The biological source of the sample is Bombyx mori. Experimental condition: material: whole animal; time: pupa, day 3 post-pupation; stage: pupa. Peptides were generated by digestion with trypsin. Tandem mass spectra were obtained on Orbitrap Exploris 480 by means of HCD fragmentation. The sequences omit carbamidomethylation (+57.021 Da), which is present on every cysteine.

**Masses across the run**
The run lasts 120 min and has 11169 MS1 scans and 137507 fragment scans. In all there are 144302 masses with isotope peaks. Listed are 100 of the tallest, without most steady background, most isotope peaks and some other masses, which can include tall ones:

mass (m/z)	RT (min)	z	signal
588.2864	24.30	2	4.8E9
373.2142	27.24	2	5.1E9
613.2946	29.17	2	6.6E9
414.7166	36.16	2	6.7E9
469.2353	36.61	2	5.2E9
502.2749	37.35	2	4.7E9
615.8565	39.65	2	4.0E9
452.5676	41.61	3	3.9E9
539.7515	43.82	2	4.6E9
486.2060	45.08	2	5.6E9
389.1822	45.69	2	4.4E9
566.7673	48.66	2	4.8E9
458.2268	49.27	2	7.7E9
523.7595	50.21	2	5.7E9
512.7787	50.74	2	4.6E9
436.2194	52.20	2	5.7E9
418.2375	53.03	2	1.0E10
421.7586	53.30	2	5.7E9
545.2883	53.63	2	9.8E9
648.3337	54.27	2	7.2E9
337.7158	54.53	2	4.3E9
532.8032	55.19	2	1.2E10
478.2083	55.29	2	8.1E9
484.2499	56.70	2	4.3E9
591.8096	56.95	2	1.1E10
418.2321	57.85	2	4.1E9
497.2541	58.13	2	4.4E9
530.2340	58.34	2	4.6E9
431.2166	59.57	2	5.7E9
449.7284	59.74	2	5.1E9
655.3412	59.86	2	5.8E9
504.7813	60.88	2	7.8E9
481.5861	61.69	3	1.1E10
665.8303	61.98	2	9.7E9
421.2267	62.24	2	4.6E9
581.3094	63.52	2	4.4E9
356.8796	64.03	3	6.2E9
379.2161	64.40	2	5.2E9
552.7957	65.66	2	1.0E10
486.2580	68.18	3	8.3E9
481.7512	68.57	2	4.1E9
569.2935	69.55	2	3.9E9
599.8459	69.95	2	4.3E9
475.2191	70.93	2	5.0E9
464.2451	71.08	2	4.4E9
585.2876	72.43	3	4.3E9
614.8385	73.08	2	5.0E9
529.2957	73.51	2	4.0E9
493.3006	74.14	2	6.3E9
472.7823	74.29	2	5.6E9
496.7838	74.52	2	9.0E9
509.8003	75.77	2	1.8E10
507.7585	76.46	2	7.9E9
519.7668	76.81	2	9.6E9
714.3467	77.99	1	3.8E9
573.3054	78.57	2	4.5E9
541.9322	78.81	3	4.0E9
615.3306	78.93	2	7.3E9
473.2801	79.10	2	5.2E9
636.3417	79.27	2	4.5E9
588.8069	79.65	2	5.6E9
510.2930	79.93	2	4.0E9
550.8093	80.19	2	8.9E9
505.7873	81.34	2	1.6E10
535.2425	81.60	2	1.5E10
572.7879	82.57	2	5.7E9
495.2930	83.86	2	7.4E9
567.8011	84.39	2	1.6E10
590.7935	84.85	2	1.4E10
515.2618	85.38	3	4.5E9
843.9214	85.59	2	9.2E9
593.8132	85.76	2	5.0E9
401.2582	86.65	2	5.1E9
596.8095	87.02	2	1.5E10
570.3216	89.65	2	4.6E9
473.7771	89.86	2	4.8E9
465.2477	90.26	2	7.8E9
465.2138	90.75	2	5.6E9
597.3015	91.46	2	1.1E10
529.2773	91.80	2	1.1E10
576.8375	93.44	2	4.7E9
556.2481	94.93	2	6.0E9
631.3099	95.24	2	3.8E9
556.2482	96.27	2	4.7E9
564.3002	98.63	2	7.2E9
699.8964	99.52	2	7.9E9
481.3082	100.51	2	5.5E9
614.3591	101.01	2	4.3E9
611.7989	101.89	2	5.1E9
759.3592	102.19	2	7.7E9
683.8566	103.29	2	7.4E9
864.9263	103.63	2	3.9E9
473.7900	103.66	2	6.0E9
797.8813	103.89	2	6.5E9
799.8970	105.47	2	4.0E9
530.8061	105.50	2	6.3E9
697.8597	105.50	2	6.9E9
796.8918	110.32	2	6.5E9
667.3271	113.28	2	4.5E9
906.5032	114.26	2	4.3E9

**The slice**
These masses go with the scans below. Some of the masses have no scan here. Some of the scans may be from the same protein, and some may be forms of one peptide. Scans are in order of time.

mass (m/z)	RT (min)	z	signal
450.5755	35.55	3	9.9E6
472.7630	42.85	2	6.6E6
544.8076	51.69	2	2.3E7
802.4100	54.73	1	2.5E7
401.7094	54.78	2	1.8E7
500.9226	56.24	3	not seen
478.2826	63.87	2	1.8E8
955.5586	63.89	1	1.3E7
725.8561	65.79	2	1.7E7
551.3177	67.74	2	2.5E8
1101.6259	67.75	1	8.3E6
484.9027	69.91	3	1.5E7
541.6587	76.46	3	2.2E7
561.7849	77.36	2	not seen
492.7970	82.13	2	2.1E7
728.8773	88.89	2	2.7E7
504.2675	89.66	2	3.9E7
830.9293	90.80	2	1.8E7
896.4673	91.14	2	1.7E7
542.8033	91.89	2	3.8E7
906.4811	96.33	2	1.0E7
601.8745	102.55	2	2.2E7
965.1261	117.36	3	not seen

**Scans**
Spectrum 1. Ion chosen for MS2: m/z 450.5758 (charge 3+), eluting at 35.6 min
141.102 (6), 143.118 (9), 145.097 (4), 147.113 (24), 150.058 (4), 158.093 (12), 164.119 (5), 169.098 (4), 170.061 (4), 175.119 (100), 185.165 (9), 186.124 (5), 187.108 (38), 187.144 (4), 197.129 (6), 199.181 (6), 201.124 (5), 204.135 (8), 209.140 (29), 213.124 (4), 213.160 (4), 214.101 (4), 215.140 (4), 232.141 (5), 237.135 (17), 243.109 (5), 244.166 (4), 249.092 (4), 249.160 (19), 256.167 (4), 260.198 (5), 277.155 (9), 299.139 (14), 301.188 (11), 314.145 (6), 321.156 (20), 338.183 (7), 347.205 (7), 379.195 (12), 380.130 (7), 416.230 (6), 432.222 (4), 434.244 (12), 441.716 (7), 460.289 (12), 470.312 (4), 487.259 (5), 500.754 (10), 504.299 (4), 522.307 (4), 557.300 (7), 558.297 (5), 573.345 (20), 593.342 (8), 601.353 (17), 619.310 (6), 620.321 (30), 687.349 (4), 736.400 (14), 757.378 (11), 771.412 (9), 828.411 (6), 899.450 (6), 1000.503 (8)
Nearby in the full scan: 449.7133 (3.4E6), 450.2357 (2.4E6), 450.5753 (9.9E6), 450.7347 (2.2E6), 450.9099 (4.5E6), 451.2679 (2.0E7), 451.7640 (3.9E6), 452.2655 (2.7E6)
Suggested sequence: HVITAAHCLTAR
Confidence: near certain
Protein: Peptidase S1 domain-containing protein (A0A8R2R4X4)
Assignments: 158.093 is y1-17, 175.119 is y1, 185.165 is internal VI-28, 187.144 is internal IT-28, 197.129 is internal IT-18, 209.140 is a2, 213.160 is internal VI, 215.140 is internal IT, 237.135 is b2, 347.205 is y3, 379.195 is y6^2+, 441.716 is y8-17^2+, 460.289 is y4, 500.754 is y9^2+, 504.299 is b5-18, 522.307 is b5, 557.300 is y10^2+, 593.342 is b6, 620.321 is y5, 757.378 is y6, 828.411 is y7, 899.450 is y8, 1000.503 is y9

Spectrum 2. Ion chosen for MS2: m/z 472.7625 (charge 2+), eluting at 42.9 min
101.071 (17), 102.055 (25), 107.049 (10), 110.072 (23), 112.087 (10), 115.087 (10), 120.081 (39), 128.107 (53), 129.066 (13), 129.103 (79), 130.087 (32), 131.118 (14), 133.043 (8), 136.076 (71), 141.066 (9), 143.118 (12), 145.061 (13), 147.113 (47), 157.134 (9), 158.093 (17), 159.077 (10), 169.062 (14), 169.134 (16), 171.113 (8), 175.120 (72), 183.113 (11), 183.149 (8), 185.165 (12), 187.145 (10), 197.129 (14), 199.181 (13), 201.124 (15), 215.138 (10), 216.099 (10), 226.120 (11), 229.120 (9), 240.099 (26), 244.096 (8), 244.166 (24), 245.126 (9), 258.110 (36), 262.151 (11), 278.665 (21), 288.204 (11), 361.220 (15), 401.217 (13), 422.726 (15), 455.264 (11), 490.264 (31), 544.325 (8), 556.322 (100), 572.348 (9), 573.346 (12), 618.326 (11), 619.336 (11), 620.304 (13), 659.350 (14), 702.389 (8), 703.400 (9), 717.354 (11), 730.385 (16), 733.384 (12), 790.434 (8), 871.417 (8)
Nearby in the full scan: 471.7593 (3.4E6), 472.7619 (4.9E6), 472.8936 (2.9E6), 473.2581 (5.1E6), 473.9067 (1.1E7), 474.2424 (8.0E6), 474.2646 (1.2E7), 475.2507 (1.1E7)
Suggested sequence: SSTLPAGVGR
Confidence: long shot
Alternatives: TLSPNGSIR (long shot)
The fragments do not clearly separate these candidates.
Protein: Actin-binding LIM protein 2 (A0A8R2R4P3), if the peptide is right
Assignments for the first candidate: 112.087 is imm R-17, 158.093 is y1-17, 175.120 is y1, 258.110 is b3-18, 278.665 is y6^2+, 556.322 is y6

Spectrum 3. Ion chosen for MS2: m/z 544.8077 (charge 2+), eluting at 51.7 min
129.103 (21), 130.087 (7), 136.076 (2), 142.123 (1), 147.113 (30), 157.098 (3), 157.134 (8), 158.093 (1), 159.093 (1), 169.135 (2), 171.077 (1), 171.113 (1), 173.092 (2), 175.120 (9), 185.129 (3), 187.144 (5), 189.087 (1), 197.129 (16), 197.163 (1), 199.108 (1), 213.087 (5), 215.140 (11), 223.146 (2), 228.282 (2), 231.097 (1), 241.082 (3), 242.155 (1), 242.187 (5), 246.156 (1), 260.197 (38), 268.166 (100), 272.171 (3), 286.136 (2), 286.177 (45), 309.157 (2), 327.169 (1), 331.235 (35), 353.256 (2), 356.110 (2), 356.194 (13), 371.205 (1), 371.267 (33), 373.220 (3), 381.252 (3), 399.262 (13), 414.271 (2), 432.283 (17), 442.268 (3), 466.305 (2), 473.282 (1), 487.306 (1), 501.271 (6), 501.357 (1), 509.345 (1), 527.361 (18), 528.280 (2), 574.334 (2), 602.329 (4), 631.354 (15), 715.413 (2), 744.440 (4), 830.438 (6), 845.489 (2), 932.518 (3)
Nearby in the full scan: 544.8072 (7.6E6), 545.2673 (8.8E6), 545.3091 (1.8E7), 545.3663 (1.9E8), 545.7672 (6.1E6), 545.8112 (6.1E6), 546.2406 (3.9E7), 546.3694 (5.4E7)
Suggested sequence: GVSTLGSGVGVR
Confidence: very likely
Protein: Actin-binding LIM protein 2 (A0A8R2R4P3)
Assignments: 129.103 is a2, 157.098 is b2, 158.093 is y1-17, 175.120 is y1, 327.169 is b4-18, 487.306 is y5, 574.334 is y6, 631.354 is y7, 744.440 is y8, 845.489 is y9, 932.518 is y10

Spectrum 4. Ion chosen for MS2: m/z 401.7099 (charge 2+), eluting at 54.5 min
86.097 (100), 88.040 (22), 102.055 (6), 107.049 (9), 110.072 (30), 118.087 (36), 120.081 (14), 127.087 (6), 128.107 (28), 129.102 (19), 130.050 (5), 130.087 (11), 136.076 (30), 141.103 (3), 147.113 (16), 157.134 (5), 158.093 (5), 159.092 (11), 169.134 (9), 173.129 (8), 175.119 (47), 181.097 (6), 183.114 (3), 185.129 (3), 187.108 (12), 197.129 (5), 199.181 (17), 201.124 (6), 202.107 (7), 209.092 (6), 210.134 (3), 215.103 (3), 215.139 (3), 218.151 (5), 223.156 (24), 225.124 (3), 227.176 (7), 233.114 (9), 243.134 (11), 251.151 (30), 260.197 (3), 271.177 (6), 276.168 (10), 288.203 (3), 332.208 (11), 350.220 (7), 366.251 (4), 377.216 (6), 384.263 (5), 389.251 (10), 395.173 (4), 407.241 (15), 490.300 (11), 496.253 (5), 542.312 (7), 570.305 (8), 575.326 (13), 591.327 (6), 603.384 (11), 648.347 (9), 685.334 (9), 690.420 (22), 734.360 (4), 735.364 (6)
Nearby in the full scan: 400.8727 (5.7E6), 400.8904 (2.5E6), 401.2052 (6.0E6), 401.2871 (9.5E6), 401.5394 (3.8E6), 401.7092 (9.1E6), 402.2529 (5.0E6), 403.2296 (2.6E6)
Suggested sequence: HLVGYDV
Confidence: near certain
Protein: ATP synthase subunit g (732934, Q1HQ25)
Assignments: 86.097 is imm L/I, 88.040 is imm D, 110.072 is imm H, 118.087 is y1, 136.076 is imm Y, 215.103 is y2-18, 223.156 is a2, 233.114 is y2, 251.151 is b2, 332.208 is b3-18, 350.220 is b3, 407.241 is b4, 542.312 is a5, 570.305 is b5, 685.334 is b6

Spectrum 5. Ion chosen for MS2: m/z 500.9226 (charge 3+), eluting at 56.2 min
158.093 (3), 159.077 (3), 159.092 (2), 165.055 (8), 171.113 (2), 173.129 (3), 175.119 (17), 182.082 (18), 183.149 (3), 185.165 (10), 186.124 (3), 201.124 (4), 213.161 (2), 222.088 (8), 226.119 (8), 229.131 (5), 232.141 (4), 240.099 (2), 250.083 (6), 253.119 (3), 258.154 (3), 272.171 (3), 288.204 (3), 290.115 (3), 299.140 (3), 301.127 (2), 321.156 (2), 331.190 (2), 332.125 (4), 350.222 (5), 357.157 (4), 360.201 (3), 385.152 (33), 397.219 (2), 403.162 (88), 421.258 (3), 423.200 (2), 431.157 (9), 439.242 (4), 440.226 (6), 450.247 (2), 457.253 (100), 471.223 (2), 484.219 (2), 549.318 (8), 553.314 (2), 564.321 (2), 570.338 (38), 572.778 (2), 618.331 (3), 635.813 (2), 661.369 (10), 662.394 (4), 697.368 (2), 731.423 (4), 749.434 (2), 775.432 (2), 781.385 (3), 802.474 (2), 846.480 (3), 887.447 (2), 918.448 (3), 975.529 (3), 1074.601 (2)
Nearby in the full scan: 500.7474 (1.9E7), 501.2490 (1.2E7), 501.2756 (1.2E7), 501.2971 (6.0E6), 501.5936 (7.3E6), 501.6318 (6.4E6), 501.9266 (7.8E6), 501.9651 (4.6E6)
Suggested sequence: unidentified

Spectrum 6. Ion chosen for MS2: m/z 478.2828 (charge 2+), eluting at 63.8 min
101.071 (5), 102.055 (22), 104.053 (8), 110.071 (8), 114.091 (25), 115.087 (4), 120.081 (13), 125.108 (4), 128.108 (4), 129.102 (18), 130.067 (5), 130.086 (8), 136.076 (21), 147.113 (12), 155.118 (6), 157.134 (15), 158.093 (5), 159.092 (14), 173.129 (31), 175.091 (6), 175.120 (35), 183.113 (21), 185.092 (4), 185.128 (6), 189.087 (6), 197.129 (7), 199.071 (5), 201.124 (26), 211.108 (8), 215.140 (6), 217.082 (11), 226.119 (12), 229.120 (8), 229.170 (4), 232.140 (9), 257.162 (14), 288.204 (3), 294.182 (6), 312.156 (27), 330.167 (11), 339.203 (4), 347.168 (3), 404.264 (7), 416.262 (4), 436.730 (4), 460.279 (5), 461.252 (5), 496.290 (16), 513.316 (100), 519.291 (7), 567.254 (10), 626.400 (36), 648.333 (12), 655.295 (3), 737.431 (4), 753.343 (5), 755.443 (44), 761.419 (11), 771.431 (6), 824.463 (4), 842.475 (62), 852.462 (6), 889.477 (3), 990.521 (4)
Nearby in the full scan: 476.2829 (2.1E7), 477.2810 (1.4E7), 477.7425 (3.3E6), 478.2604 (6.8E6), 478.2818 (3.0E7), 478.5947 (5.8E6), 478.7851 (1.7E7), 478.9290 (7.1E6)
Suggested sequence: LSELPQIR
Confidence: near certain
Protein: ATP synthase subunit g (732934, Q1HQ25)
Assignments: 101.071 is imm Q, 102.055 is imm E, 158.093 is y1-17, 173.129 is a2, 175.120 is y1, 183.113 is b2-18, 189.087 is internal SE-28, 199.071 is internal SE-18, 201.124 is b2, 217.082 is internal SE, 226.119 is internal PQ, 257.162 is y4^2+, 288.204 is y2, 312.156 is b3-18, 330.167 is b3, 339.203 is internal LPQ, 416.262 is y3, 496.290 is y4-17, 513.316 is y4, 626.400 is y5, 737.431 is y6-18, 755.443 is y6, 824.463 is y7-18, 842.475 is y7

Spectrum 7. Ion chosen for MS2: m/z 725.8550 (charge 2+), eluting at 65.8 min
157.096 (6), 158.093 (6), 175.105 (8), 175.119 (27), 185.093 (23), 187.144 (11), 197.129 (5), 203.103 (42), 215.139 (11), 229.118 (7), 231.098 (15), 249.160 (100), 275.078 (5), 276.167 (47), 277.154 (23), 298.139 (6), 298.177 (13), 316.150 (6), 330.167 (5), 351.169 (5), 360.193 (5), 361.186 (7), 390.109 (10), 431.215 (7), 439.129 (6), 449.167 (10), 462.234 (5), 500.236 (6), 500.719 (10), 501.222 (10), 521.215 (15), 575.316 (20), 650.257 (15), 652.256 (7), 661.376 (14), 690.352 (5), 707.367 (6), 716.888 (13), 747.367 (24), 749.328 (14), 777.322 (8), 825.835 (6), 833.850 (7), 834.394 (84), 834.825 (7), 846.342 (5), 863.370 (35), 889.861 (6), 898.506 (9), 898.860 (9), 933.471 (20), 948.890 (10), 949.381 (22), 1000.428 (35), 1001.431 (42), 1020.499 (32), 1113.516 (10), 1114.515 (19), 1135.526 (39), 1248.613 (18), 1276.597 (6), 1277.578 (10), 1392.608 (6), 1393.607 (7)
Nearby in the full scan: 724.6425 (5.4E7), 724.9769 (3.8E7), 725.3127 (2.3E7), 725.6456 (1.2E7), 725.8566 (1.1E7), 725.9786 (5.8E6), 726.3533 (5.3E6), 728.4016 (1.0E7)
Suggested sequence: TTLDSVSGDLADTR
Confidence: near certain
Protein: Splicing factor 3B subunit 3 (A0A8R2ARV7)
Assignments: 158.093 is y1-17, 175.119 is y1, 185.093 is b2-18, 187.144 is internal TL-28, 197.129 is internal TL-18, 203.103 is b2, 215.139 is internal TL, 229.118 is internal LD, 276.167 is y2, 298.139 is internal LDS-18, 298.177 is b3-18, 316.150 is internal LDS, 330.167 is internal TLD, 431.215 is b4, 462.234 is y4, 500.236 is b5-18, 575.316 is y5, 747.367 is y7, 834.394 is y8, 933.471 is y9, 1020.499 is y10, 1135.526 is y11, 1248.613 is y12, 1276.597 is b13
Probable co-eluting peptide: YLTENCDYLHNVECGER, 3+, precursor 724.64. Ions: 277.154 is b2, 361.186 is y3, 521.215 is y4, 650.257 is y5, 749.328 is y6, 863.370 is y7, 1000.428 is y8, 1113.516 is y9

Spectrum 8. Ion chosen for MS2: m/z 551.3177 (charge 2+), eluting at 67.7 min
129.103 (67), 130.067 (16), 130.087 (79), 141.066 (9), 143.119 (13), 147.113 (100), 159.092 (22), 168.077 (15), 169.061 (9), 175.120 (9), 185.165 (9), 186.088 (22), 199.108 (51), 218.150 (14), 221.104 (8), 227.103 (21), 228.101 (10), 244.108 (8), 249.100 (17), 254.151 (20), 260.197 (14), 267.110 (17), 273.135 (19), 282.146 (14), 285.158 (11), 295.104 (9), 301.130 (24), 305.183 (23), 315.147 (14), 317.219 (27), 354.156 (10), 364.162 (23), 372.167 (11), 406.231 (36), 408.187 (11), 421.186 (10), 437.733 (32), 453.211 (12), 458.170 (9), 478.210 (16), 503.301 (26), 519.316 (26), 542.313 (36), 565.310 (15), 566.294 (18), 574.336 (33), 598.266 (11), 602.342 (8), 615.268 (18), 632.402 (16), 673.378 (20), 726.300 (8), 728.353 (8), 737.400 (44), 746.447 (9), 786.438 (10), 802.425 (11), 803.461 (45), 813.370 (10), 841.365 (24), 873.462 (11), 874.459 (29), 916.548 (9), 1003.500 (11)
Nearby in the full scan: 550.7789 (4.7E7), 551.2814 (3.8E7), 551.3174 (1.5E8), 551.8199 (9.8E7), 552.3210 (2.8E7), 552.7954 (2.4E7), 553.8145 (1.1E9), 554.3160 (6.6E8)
Suggested sequence: QGIGNLITSAK
Confidence: near certain
Protein: ATP synthase subunit g (732934, Q1HQ25)
Assignments: 129.103 is y1-18, 130.087 is y1-17, 147.113 is y1, 168.077 is b2-18, 169.061 is b2-17, 186.088 is b2, 218.150 is y2, 282.146 is b3-17, 285.158 is internal IGN, 305.183 is y3, 406.231 is y4, 453.211 is b5-17, 519.316 is y5, 542.313 is precursor-18^2+, 565.310 is b6-18, 566.294 is b6-17, 632.402 is y6, 746.447 is y7, 786.438 is y8-17, 803.461 is y8, 916.548 is y9

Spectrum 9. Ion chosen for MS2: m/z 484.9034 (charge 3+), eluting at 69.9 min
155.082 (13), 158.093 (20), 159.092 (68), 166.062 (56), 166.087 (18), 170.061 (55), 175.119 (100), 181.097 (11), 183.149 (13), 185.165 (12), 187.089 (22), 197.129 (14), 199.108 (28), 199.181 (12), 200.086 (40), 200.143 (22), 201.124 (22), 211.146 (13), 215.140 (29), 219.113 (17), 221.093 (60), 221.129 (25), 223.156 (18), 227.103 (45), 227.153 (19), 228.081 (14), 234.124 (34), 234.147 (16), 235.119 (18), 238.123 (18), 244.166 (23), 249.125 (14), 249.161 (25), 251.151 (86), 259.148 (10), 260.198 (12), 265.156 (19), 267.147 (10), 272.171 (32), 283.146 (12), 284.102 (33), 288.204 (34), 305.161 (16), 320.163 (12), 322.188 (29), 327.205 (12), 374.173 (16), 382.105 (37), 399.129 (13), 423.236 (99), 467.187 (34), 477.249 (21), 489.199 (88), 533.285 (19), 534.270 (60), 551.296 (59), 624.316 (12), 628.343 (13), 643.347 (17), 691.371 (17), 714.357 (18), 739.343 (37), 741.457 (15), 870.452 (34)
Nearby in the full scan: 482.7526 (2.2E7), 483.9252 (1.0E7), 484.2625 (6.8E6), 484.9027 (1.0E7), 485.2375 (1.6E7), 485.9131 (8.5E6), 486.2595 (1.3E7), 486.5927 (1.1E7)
Suggested sequence: IHPEFDYQTFR
Confidence: near certain
Protein: Peptidase S1 domain-containing protein (A0A8R2R4X4)
Assignments: 158.093 is y1-17, 175.119 is y1, 223.156 is a2, 251.151 is b2, 267.147 is y4-18^2+, 305.161 is y2-17, 322.188 is y2, 374.173 is internal PEF, 423.236 is y3, 477.249 is b4, 489.199 is internal PEFD, 533.285 is y4-18, 534.270 is y4-17, 551.296 is y4, 624.316 is b5, 714.357 is y5, 739.343 is b6

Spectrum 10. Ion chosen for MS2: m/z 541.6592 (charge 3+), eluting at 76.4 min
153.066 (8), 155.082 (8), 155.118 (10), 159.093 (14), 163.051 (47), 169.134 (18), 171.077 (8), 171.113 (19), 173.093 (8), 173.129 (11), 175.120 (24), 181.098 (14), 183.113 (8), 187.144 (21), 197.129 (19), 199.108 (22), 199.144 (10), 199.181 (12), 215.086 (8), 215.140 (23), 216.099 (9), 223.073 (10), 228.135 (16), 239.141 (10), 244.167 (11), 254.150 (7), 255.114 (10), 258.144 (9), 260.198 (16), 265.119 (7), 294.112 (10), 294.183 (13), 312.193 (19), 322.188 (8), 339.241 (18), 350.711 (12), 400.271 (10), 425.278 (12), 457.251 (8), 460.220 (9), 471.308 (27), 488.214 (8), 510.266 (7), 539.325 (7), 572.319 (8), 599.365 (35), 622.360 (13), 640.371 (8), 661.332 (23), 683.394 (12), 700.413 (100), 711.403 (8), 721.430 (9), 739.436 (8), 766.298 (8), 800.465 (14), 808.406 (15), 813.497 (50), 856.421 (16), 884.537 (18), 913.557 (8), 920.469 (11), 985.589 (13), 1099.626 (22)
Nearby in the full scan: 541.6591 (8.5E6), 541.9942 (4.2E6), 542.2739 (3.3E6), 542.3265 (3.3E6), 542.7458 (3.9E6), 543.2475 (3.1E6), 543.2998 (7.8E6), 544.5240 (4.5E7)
Suggested sequence: VPTLINTAITQARPK
Confidence: near certain
Protein: ATP synthase subunit g (732934, Q1HQ25)
Assignments: 169.134 is a2, 197.129 is b2, 244.167 is y2, 294.183 is internal PTL-18, 312.193 is internal PTL, 350.711 is y6^2+, 400.271 is y3, 425.278 is internal PTLI, 457.251 is internal TQAR, 471.308 is y4, 539.325 is internal PTLIN, 599.365 is y5, 640.371 is internal PTLINT, 683.394 is y6-17, 700.413 is y6, 721.430 is b7-18, 739.436 is b7, 813.497 is y7, 884.537 is y8, 985.589 is y9, 1099.626 is y10

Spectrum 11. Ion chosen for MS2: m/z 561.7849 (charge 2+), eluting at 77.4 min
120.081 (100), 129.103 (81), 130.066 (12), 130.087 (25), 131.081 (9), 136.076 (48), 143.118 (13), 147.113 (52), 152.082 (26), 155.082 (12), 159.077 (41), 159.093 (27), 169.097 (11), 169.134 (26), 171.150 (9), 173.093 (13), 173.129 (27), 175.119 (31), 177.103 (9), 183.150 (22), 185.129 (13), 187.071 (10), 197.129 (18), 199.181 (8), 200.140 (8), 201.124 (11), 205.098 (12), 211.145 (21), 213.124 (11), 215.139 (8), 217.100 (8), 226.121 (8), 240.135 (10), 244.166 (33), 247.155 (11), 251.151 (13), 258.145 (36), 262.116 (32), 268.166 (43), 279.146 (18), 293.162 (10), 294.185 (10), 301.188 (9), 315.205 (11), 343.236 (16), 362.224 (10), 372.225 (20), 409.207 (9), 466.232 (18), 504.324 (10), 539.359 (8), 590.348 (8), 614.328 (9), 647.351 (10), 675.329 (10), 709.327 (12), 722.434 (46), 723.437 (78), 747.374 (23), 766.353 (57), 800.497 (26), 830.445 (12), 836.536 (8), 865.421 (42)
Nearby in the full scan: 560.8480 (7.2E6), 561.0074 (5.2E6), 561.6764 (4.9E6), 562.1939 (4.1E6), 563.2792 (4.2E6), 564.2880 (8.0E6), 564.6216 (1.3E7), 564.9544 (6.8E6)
Suggested sequence: TGVVGGWGFDK
Confidence: near certain
Protein: Peptidase S1 domain-containing protein (A0A8R2R4X4)
Assignments: 120.081 is imm F, 129.103 is y1-18, 130.087 is y1-17, 131.081 is a2, 147.113 is y1, 159.077 is b2, 159.093 is imm W, 240.135 is b3-18, 258.145 is b3, 409.207 is y3, 466.232 is y4, 709.327 is y6, 766.353 is y7, 865.421 is y8

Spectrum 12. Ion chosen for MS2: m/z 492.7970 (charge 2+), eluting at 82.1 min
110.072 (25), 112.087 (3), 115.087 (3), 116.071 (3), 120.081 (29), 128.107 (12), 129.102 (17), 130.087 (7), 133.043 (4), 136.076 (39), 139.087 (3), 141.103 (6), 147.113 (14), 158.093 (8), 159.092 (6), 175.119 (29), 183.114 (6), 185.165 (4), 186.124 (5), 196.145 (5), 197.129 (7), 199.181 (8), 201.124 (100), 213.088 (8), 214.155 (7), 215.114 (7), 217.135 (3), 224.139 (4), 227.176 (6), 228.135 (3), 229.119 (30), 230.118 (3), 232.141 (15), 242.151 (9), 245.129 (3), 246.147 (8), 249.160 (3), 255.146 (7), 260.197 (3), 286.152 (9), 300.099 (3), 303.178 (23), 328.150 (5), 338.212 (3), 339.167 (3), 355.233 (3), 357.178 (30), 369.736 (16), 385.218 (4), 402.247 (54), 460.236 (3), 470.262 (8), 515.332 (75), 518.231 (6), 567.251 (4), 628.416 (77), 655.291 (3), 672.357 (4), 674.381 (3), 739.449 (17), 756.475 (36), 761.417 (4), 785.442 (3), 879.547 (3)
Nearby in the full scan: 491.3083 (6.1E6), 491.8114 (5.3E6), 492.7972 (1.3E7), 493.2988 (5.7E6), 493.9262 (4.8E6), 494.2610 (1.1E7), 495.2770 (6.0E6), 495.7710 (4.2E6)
Suggested sequence: DLQLIVAGR
Confidence: near certain
Protein: Peptidase S1 domain-containing protein (A0A8R2R4X4)
Assignments: 112.087 is imm R-17, 158.093 is y1-17, 175.119 is y1, 199.181 is internal LI-28, 201.124 is a2, 214.155 is internal LQ-28, 215.114 is y2-17, 227.176 is internal LI, 228.135 is internal VAG, 229.119 is b2, 232.141 is y2, 242.151 is internal LQ, 286.152 is y3-17, 303.178 is y3, 339.167 is b3-18, 355.233 is internal LQL, 357.178 is b3, 385.218 is y4-17, 402.247 is y4, 470.262 is b4, 515.332 is y5, 628.416 is y6, 739.449 is y7-17, 756.475 is y7

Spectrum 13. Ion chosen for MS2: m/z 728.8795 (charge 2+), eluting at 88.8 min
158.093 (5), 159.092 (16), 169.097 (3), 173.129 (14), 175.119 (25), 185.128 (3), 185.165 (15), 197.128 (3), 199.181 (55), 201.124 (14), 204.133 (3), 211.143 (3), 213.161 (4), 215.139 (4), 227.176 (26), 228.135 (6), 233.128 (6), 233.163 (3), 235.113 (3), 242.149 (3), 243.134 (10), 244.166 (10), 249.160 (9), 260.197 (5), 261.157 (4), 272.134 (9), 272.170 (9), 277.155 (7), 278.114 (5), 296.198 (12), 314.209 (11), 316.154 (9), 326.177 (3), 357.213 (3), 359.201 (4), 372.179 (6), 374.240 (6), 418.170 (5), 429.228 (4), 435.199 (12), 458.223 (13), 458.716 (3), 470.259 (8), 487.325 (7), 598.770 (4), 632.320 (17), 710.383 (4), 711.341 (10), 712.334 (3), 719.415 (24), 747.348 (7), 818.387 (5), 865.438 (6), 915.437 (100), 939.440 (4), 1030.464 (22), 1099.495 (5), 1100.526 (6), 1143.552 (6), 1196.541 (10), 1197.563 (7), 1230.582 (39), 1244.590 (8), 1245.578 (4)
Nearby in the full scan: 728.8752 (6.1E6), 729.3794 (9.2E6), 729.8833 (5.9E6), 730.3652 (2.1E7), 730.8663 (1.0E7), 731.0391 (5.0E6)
Suggested sequence: IISLDPADCLSPR
Confidence: near certain
Protein: Splicing factor 3B subunit 3 (A0A8R2ARV7)
Assignments: 158.093 is y1-17, 169.097 is internal PA, 173.129 is internal IS-28, 175.119 is y1, 199.181 is a2, 201.124 is internal IS, 227.176 is b2, 272.170 is y2, 296.198 is b3-18, 314.209 is b3, 316.154 is internal SLD, 359.201 is y3, 458.223 is y8^2+, 632.320 is y5, 747.348 is y6, 818.387 is y7, 915.437 is y8, 1030.464 is y9, 1143.552 is y10, 1230.582 is y11

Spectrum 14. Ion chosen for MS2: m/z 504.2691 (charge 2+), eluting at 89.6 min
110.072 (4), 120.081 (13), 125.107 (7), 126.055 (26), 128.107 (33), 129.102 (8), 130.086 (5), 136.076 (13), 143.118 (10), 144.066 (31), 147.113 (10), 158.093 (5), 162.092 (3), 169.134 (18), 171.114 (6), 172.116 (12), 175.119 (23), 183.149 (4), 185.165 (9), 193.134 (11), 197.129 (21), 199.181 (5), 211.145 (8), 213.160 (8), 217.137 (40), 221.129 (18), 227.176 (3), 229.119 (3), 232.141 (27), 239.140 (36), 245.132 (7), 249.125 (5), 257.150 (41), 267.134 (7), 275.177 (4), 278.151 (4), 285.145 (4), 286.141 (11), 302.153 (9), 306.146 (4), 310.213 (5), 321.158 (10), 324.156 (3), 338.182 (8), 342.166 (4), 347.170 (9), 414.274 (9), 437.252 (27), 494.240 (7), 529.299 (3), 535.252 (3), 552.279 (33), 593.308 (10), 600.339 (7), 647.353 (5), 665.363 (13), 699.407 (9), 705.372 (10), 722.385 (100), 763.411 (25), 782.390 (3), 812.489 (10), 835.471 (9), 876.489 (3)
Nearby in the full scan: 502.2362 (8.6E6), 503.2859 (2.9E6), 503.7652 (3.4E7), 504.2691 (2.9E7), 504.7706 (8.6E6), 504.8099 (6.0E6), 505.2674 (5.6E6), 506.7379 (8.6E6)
Suggested sequence: MIGIVFN(deam)GR
Confidence: near certain
Protein: Peptidase S1 domain-containing protein (A0A8R2R4X4)
Assignments: 120.081 is imm F, 158.093 is y1-17, 175.119 is y1, 217.137 is a2, 232.141 is y2, 245.132 is b2, 302.153 is b3, 347.170 is y3, 494.240 is y4, 593.308 is y5, 763.411 is y7, 876.489 is y8

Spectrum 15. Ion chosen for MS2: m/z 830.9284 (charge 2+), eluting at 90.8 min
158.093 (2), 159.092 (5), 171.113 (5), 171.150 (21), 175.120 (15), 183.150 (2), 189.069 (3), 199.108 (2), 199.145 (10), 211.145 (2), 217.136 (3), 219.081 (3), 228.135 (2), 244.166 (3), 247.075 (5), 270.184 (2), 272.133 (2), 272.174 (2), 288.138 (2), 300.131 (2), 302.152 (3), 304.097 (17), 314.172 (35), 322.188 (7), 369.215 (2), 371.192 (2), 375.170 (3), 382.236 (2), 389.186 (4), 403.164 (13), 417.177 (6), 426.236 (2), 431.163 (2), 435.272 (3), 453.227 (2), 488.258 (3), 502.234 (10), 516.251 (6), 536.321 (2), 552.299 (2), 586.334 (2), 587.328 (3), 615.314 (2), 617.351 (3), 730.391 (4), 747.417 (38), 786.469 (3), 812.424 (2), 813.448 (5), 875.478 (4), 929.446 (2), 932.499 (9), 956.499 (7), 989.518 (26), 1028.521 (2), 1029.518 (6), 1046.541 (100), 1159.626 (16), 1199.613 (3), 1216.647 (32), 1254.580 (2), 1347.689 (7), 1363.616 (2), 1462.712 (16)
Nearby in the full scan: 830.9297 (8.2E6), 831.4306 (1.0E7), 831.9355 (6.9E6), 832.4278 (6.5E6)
Suggested sequence: VVDMGIGGGQPNTLFR
Confidence: near certain
Protein: Splicing factor 3B subunit 3 (A0A8R2ARV7)
Assignments: 158.093 is y1-17, 171.113 is internal GI, 171.150 is a2, 175.120 is y1, 189.069 is internal MG, 199.145 is b2, 219.081 is internal DM-28, 228.135 is internal GIG, 247.075 is internal DM, 300.131 is internal GGGQ, 302.152 is internal MGI, 304.097 is internal DMG, 314.172 is b3, 322.188 is y2, 403.164 is internal VDMG, 426.236 is internal PNTL, 435.272 is y3, 502.234 is b5, 536.321 is y4, 587.328 is a6, 615.314 is b6, 730.391 is y6-17, 747.417 is y6, 875.478 is y7, 932.499 is y8, 989.518 is y9, 1028.521 is y10-18, 1029.518 is y10-17, 1046.541 is y10, 1159.626 is y11, 1199.613 is y12-17, 1216.647 is y12, 1347.689 is y13, 1462.712 is y14

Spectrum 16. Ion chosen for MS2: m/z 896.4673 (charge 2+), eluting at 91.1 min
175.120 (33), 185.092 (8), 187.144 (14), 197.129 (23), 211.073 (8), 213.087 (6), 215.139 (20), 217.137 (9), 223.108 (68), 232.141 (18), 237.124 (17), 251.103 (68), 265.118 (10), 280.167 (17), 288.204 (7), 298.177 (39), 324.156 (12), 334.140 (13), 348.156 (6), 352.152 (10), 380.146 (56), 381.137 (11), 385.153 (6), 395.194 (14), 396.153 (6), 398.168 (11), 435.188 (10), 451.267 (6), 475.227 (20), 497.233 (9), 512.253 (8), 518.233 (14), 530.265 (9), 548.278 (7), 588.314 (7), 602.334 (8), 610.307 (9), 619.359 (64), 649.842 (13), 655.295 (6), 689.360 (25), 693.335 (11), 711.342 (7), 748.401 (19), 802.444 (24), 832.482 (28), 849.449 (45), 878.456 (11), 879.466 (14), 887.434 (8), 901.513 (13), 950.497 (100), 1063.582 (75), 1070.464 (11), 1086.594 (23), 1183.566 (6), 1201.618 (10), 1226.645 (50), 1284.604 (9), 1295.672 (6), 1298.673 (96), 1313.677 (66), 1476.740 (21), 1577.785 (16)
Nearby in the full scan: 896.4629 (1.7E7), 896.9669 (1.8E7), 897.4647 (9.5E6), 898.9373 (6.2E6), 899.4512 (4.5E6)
Suggested sequence: ITTYSYLTTEPAYLR
Confidence: near certain
Protein: Actin-binding LIM protein 2 (A0A8R2R4P3)
Assignments: 175.120 is y1, 187.144 is a2, 197.129 is b2-18, 215.139 is b2, 223.108 is internal YS-28, 237.124 is internal TY-28, 251.103 is internal YS, 265.118 is internal TY, 288.204 is y2, 298.177 is b3-18, 334.140 is internal TYS-18, 352.152 is internal TYS, 451.267 is y3, 548.278 is b5-18, 602.334 is y5-17, 619.359 is y5, 711.342 is b6-18, 748.401 is y6, 849.449 is y7, 950.497 is y8, 1063.582 is y9, 1226.645 is y10, 1295.672 is y11-18, 1313.677 is y11, 1476.740 is y12, 1577.785 is y13

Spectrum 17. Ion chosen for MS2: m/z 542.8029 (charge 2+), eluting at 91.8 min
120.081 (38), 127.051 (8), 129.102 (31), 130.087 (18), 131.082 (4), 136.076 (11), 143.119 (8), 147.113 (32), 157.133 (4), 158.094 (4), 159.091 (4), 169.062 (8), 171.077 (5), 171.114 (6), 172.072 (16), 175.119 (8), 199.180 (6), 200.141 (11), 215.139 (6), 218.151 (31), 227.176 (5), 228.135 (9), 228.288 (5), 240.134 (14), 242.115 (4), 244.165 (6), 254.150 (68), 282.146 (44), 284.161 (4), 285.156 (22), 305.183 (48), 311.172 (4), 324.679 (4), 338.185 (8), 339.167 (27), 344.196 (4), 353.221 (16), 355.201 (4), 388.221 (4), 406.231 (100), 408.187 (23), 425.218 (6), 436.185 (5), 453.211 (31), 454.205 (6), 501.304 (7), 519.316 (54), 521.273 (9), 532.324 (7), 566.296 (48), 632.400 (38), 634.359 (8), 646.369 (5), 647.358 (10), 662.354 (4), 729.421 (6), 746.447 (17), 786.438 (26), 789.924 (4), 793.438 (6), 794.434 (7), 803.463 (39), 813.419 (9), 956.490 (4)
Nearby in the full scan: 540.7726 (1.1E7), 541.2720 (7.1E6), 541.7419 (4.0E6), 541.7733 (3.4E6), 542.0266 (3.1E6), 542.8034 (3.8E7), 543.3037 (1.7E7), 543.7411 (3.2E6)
Against scan 8, this peptide measures about 17.03 Da lighter. Shared peaks include scan 8's y1, y2, y3, y4, y5, y6, y7 and y8. Moved by the same mass: scan 8's b2 to 169.062.
Suggested sequence: (pyro)-QGIGNLITSAK
Confidence: near certain
Protein: ATP synthase subunit g (732934, Q1HQ25)
Assignments: 129.102 is y1-18, 130.087 is y1-17, 143.119 is internal GI-28, 147.113 is y1, 169.062 is b2, 171.114 is internal GI, 172.072 is internal GN, 199.180 is internal LI-28, 200.141 is y2-18, 215.139 is internal IT, 218.151 is y2, 227.176 is internal LI, 228.135 is internal NL, 254.150 is a3, 282.146 is b3, 285.156 is internal IGN, 305.183 is y3, 311.172 is a4, 339.167 is b4, 388.221 is y4-18, 406.231 is y4, 425.218 is a5, 436.185 is b5-17, 453.211 is b5, 501.304 is y5-18, 519.316 is y5, 566.296 is b6, 632.400 is y6, 662.354 is b7-17, 729.421 is y7-17, 746.447 is y7, 786.438 is y8-17, 803.463 is y8

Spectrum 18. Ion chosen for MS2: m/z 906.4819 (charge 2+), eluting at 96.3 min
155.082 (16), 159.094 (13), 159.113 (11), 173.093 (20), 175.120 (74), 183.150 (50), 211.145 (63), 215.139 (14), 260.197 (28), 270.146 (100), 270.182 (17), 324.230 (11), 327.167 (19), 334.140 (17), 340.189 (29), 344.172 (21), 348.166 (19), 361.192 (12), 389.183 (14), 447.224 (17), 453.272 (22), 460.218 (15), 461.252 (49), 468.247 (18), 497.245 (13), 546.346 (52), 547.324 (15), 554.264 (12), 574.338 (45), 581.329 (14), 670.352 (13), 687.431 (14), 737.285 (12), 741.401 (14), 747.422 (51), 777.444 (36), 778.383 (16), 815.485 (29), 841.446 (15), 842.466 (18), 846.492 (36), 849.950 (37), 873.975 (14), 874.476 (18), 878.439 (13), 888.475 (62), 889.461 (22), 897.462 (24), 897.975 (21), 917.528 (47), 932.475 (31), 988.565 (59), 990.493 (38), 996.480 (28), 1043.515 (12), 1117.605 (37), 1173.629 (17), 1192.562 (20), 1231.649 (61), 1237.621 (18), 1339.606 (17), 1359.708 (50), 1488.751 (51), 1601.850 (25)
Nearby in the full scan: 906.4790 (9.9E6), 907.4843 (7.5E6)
Suggested sequence: LPLEQNEAAVSLCIVR
Confidence: very likely
Protein: Splicing factor 3B subunit 3 (A0A8R2ARV7)
Assignments: 175.120 is y1, 183.150 is a2, 211.145 is b2, 324.230 is b3, 340.189 is internal PLE, 453.272 is b4, 468.247 is internal PLEQ, 581.329 is b5, 747.422 is y6, 846.492 is y7, 849.950 is y15^2+, 897.975 is precursor-17^2+, 917.528 is y8, 988.565 is y9, 1117.605 is y10, 1231.649 is y11, 1359.708 is y12, 1488.751 is y13, 1601.850 is y14

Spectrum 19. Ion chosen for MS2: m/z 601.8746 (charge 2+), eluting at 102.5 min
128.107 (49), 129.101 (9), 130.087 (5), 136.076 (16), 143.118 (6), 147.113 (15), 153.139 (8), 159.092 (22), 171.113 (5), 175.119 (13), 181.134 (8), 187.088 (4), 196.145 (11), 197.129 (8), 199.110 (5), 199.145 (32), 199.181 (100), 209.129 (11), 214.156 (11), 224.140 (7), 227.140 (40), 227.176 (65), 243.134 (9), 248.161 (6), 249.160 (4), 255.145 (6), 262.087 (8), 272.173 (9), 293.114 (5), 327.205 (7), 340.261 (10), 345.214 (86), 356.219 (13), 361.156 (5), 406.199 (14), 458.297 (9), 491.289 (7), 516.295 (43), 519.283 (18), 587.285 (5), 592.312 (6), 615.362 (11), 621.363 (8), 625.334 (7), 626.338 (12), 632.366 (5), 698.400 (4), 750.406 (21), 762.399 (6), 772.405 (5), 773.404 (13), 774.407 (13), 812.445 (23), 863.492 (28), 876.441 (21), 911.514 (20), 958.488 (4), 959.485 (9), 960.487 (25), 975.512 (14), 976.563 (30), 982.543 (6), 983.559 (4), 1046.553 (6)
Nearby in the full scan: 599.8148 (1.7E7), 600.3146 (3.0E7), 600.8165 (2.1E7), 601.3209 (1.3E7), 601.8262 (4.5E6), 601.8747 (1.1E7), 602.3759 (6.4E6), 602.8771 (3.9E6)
Suggested sequence: IIILEYIPTK
Confidence: near certain
Protein: Splicing factor 3B subunit 3 (A0A8R2ARV7)
Assignments: 129.101 is y1-18, 130.087 is y1-17, 136.076 is imm Y, 147.113 is y1, 171.113 is internal PT-28, 199.110 is internal PT, 199.181 is a2, 227.176 is b2, 243.134 is internal LE, 248.161 is y2, 293.114 is internal EY, 327.205 is y3-18, 340.261 is b3, 345.214 is y3, 356.219 is internal ILE, 406.199 is internal LEY, 458.297 is y4, 519.283 is internal ILEY, 621.363 is y5, 750.406 is y6, 863.492 is y7

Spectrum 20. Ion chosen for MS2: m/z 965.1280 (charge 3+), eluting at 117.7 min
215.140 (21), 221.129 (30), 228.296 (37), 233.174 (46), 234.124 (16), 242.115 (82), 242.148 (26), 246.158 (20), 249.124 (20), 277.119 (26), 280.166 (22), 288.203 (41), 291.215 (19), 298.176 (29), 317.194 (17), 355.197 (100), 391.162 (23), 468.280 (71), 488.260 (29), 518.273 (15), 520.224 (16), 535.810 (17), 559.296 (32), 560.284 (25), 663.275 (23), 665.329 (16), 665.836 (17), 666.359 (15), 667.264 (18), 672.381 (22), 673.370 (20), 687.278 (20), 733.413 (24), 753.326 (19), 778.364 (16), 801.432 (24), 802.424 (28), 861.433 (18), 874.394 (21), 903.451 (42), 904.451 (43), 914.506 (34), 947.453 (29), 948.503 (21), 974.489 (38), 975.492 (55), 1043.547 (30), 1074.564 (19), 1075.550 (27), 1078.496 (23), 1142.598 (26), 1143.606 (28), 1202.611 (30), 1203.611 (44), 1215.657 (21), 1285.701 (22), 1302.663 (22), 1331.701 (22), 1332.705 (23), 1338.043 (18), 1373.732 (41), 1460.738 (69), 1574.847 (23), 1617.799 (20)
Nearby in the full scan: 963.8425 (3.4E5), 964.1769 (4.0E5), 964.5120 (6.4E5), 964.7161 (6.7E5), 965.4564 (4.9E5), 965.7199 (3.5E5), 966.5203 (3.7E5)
Suggested sequence: no peptide assigned

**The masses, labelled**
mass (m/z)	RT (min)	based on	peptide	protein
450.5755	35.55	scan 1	HVITAAHCLTAR	Peptidase S1 domain-containing protein (A0A8R2R4X4)
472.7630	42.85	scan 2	SSTLPAGVGR (only a guess)	Actin-binding LIM protein 2 (A0A8R2R4P3), if the peptide is right
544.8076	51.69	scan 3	GVSTLGSGVGVR	Actin-binding LIM protein 2 (A0A8R2R4P3)
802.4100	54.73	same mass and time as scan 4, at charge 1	HLVGYDV	ATP synthase subunit g (Q1HQ25)
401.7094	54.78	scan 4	HLVGYDV	ATP synthase subunit g (Q1HQ25)
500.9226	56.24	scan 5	not assigned	-
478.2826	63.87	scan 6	LSELPQIR	ATP synthase subunit g (Q1HQ25)
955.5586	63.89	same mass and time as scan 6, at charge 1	LSELPQIR	ATP synthase subunit g (Q1HQ25)
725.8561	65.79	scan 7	TTLDSVSGDLADTR	Splicing factor 3B subunit 3 (A0A8R2ARV7)
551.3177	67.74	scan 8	QGIGNLITSAK	ATP synthase subunit g (Q1HQ25)
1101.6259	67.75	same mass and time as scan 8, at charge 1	QGIGNLITSAK	ATP synthase subunit g (Q1HQ25)
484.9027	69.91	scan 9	IHPEFDYQTFR	Peptidase S1 domain-containing protein (A0A8R2R4X4)
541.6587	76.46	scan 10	VPTLINTAITQARPK	ATP synthase subunit g (Q1HQ25)
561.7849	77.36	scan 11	TGVVGGWGFDK	Peptidase S1 domain-containing protein (A0A8R2R4X4)
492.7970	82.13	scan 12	DLQLIVAGR	Peptidase S1 domain-containing protein (A0A8R2R4X4)
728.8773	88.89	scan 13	IISLDPADCLSPR	Splicing factor 3B subunit 3 (A0A8R2ARV7)
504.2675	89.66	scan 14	MIGIVFN(deam)GR	Peptidase S1 domain-containing protein (A0A8R2R4X4)
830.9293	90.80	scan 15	VVDMGIGGGQPNTLFR	Splicing factor 3B subunit 3 (A0A8R2ARV7)
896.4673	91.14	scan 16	ITTYSYLTTEPAYLR	Actin-binding LIM protein 2 (A0A8R2R4P3)
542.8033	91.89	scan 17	(pyro)-QGIGNLITSAK	ATP synthase subunit g (Q1HQ25)
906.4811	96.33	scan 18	LPLEQNEAAVSLCIVR	Splicing factor 3B subunit 3 (A0A8R2ARV7)
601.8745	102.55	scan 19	IIILEYIPTK	Splicing factor 3B subunit 3 (A0A8R2ARV7)
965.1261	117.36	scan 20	not assigned	-

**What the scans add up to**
- Scans 1, 9, 11, 12 and 14: 5 peptides of Peptidase S1 domain-containing protein (A0A8R2R4X4). These scans cover residues 127-135, 285-296, 303-311, 333-343 and 380-390 of its 497 residues.
- Scans 3 and 16: 2 peptides of Actin-binding LIM protein 2 (A0A8R2R4P3). These scans cover residues 401-415 and 720-731 of its 816 residues. Scan 2 may belong here too.
- Scans 4, 6, 8, 10 and 17: 4 peptides of ATP synthase subunit g (732934, Q1HQ25). These scans cover residues 8-22, 39-57 and 93-99 of its 99 residues.
- Scans 7, 13, 15, 18 and 19: 5 peptides of Splicing factor 3B subunit 3 (A0A8R2ARV7). These scans cover residues 87-96, 616-628, 669-682 and 863-894 of its 1218 residues.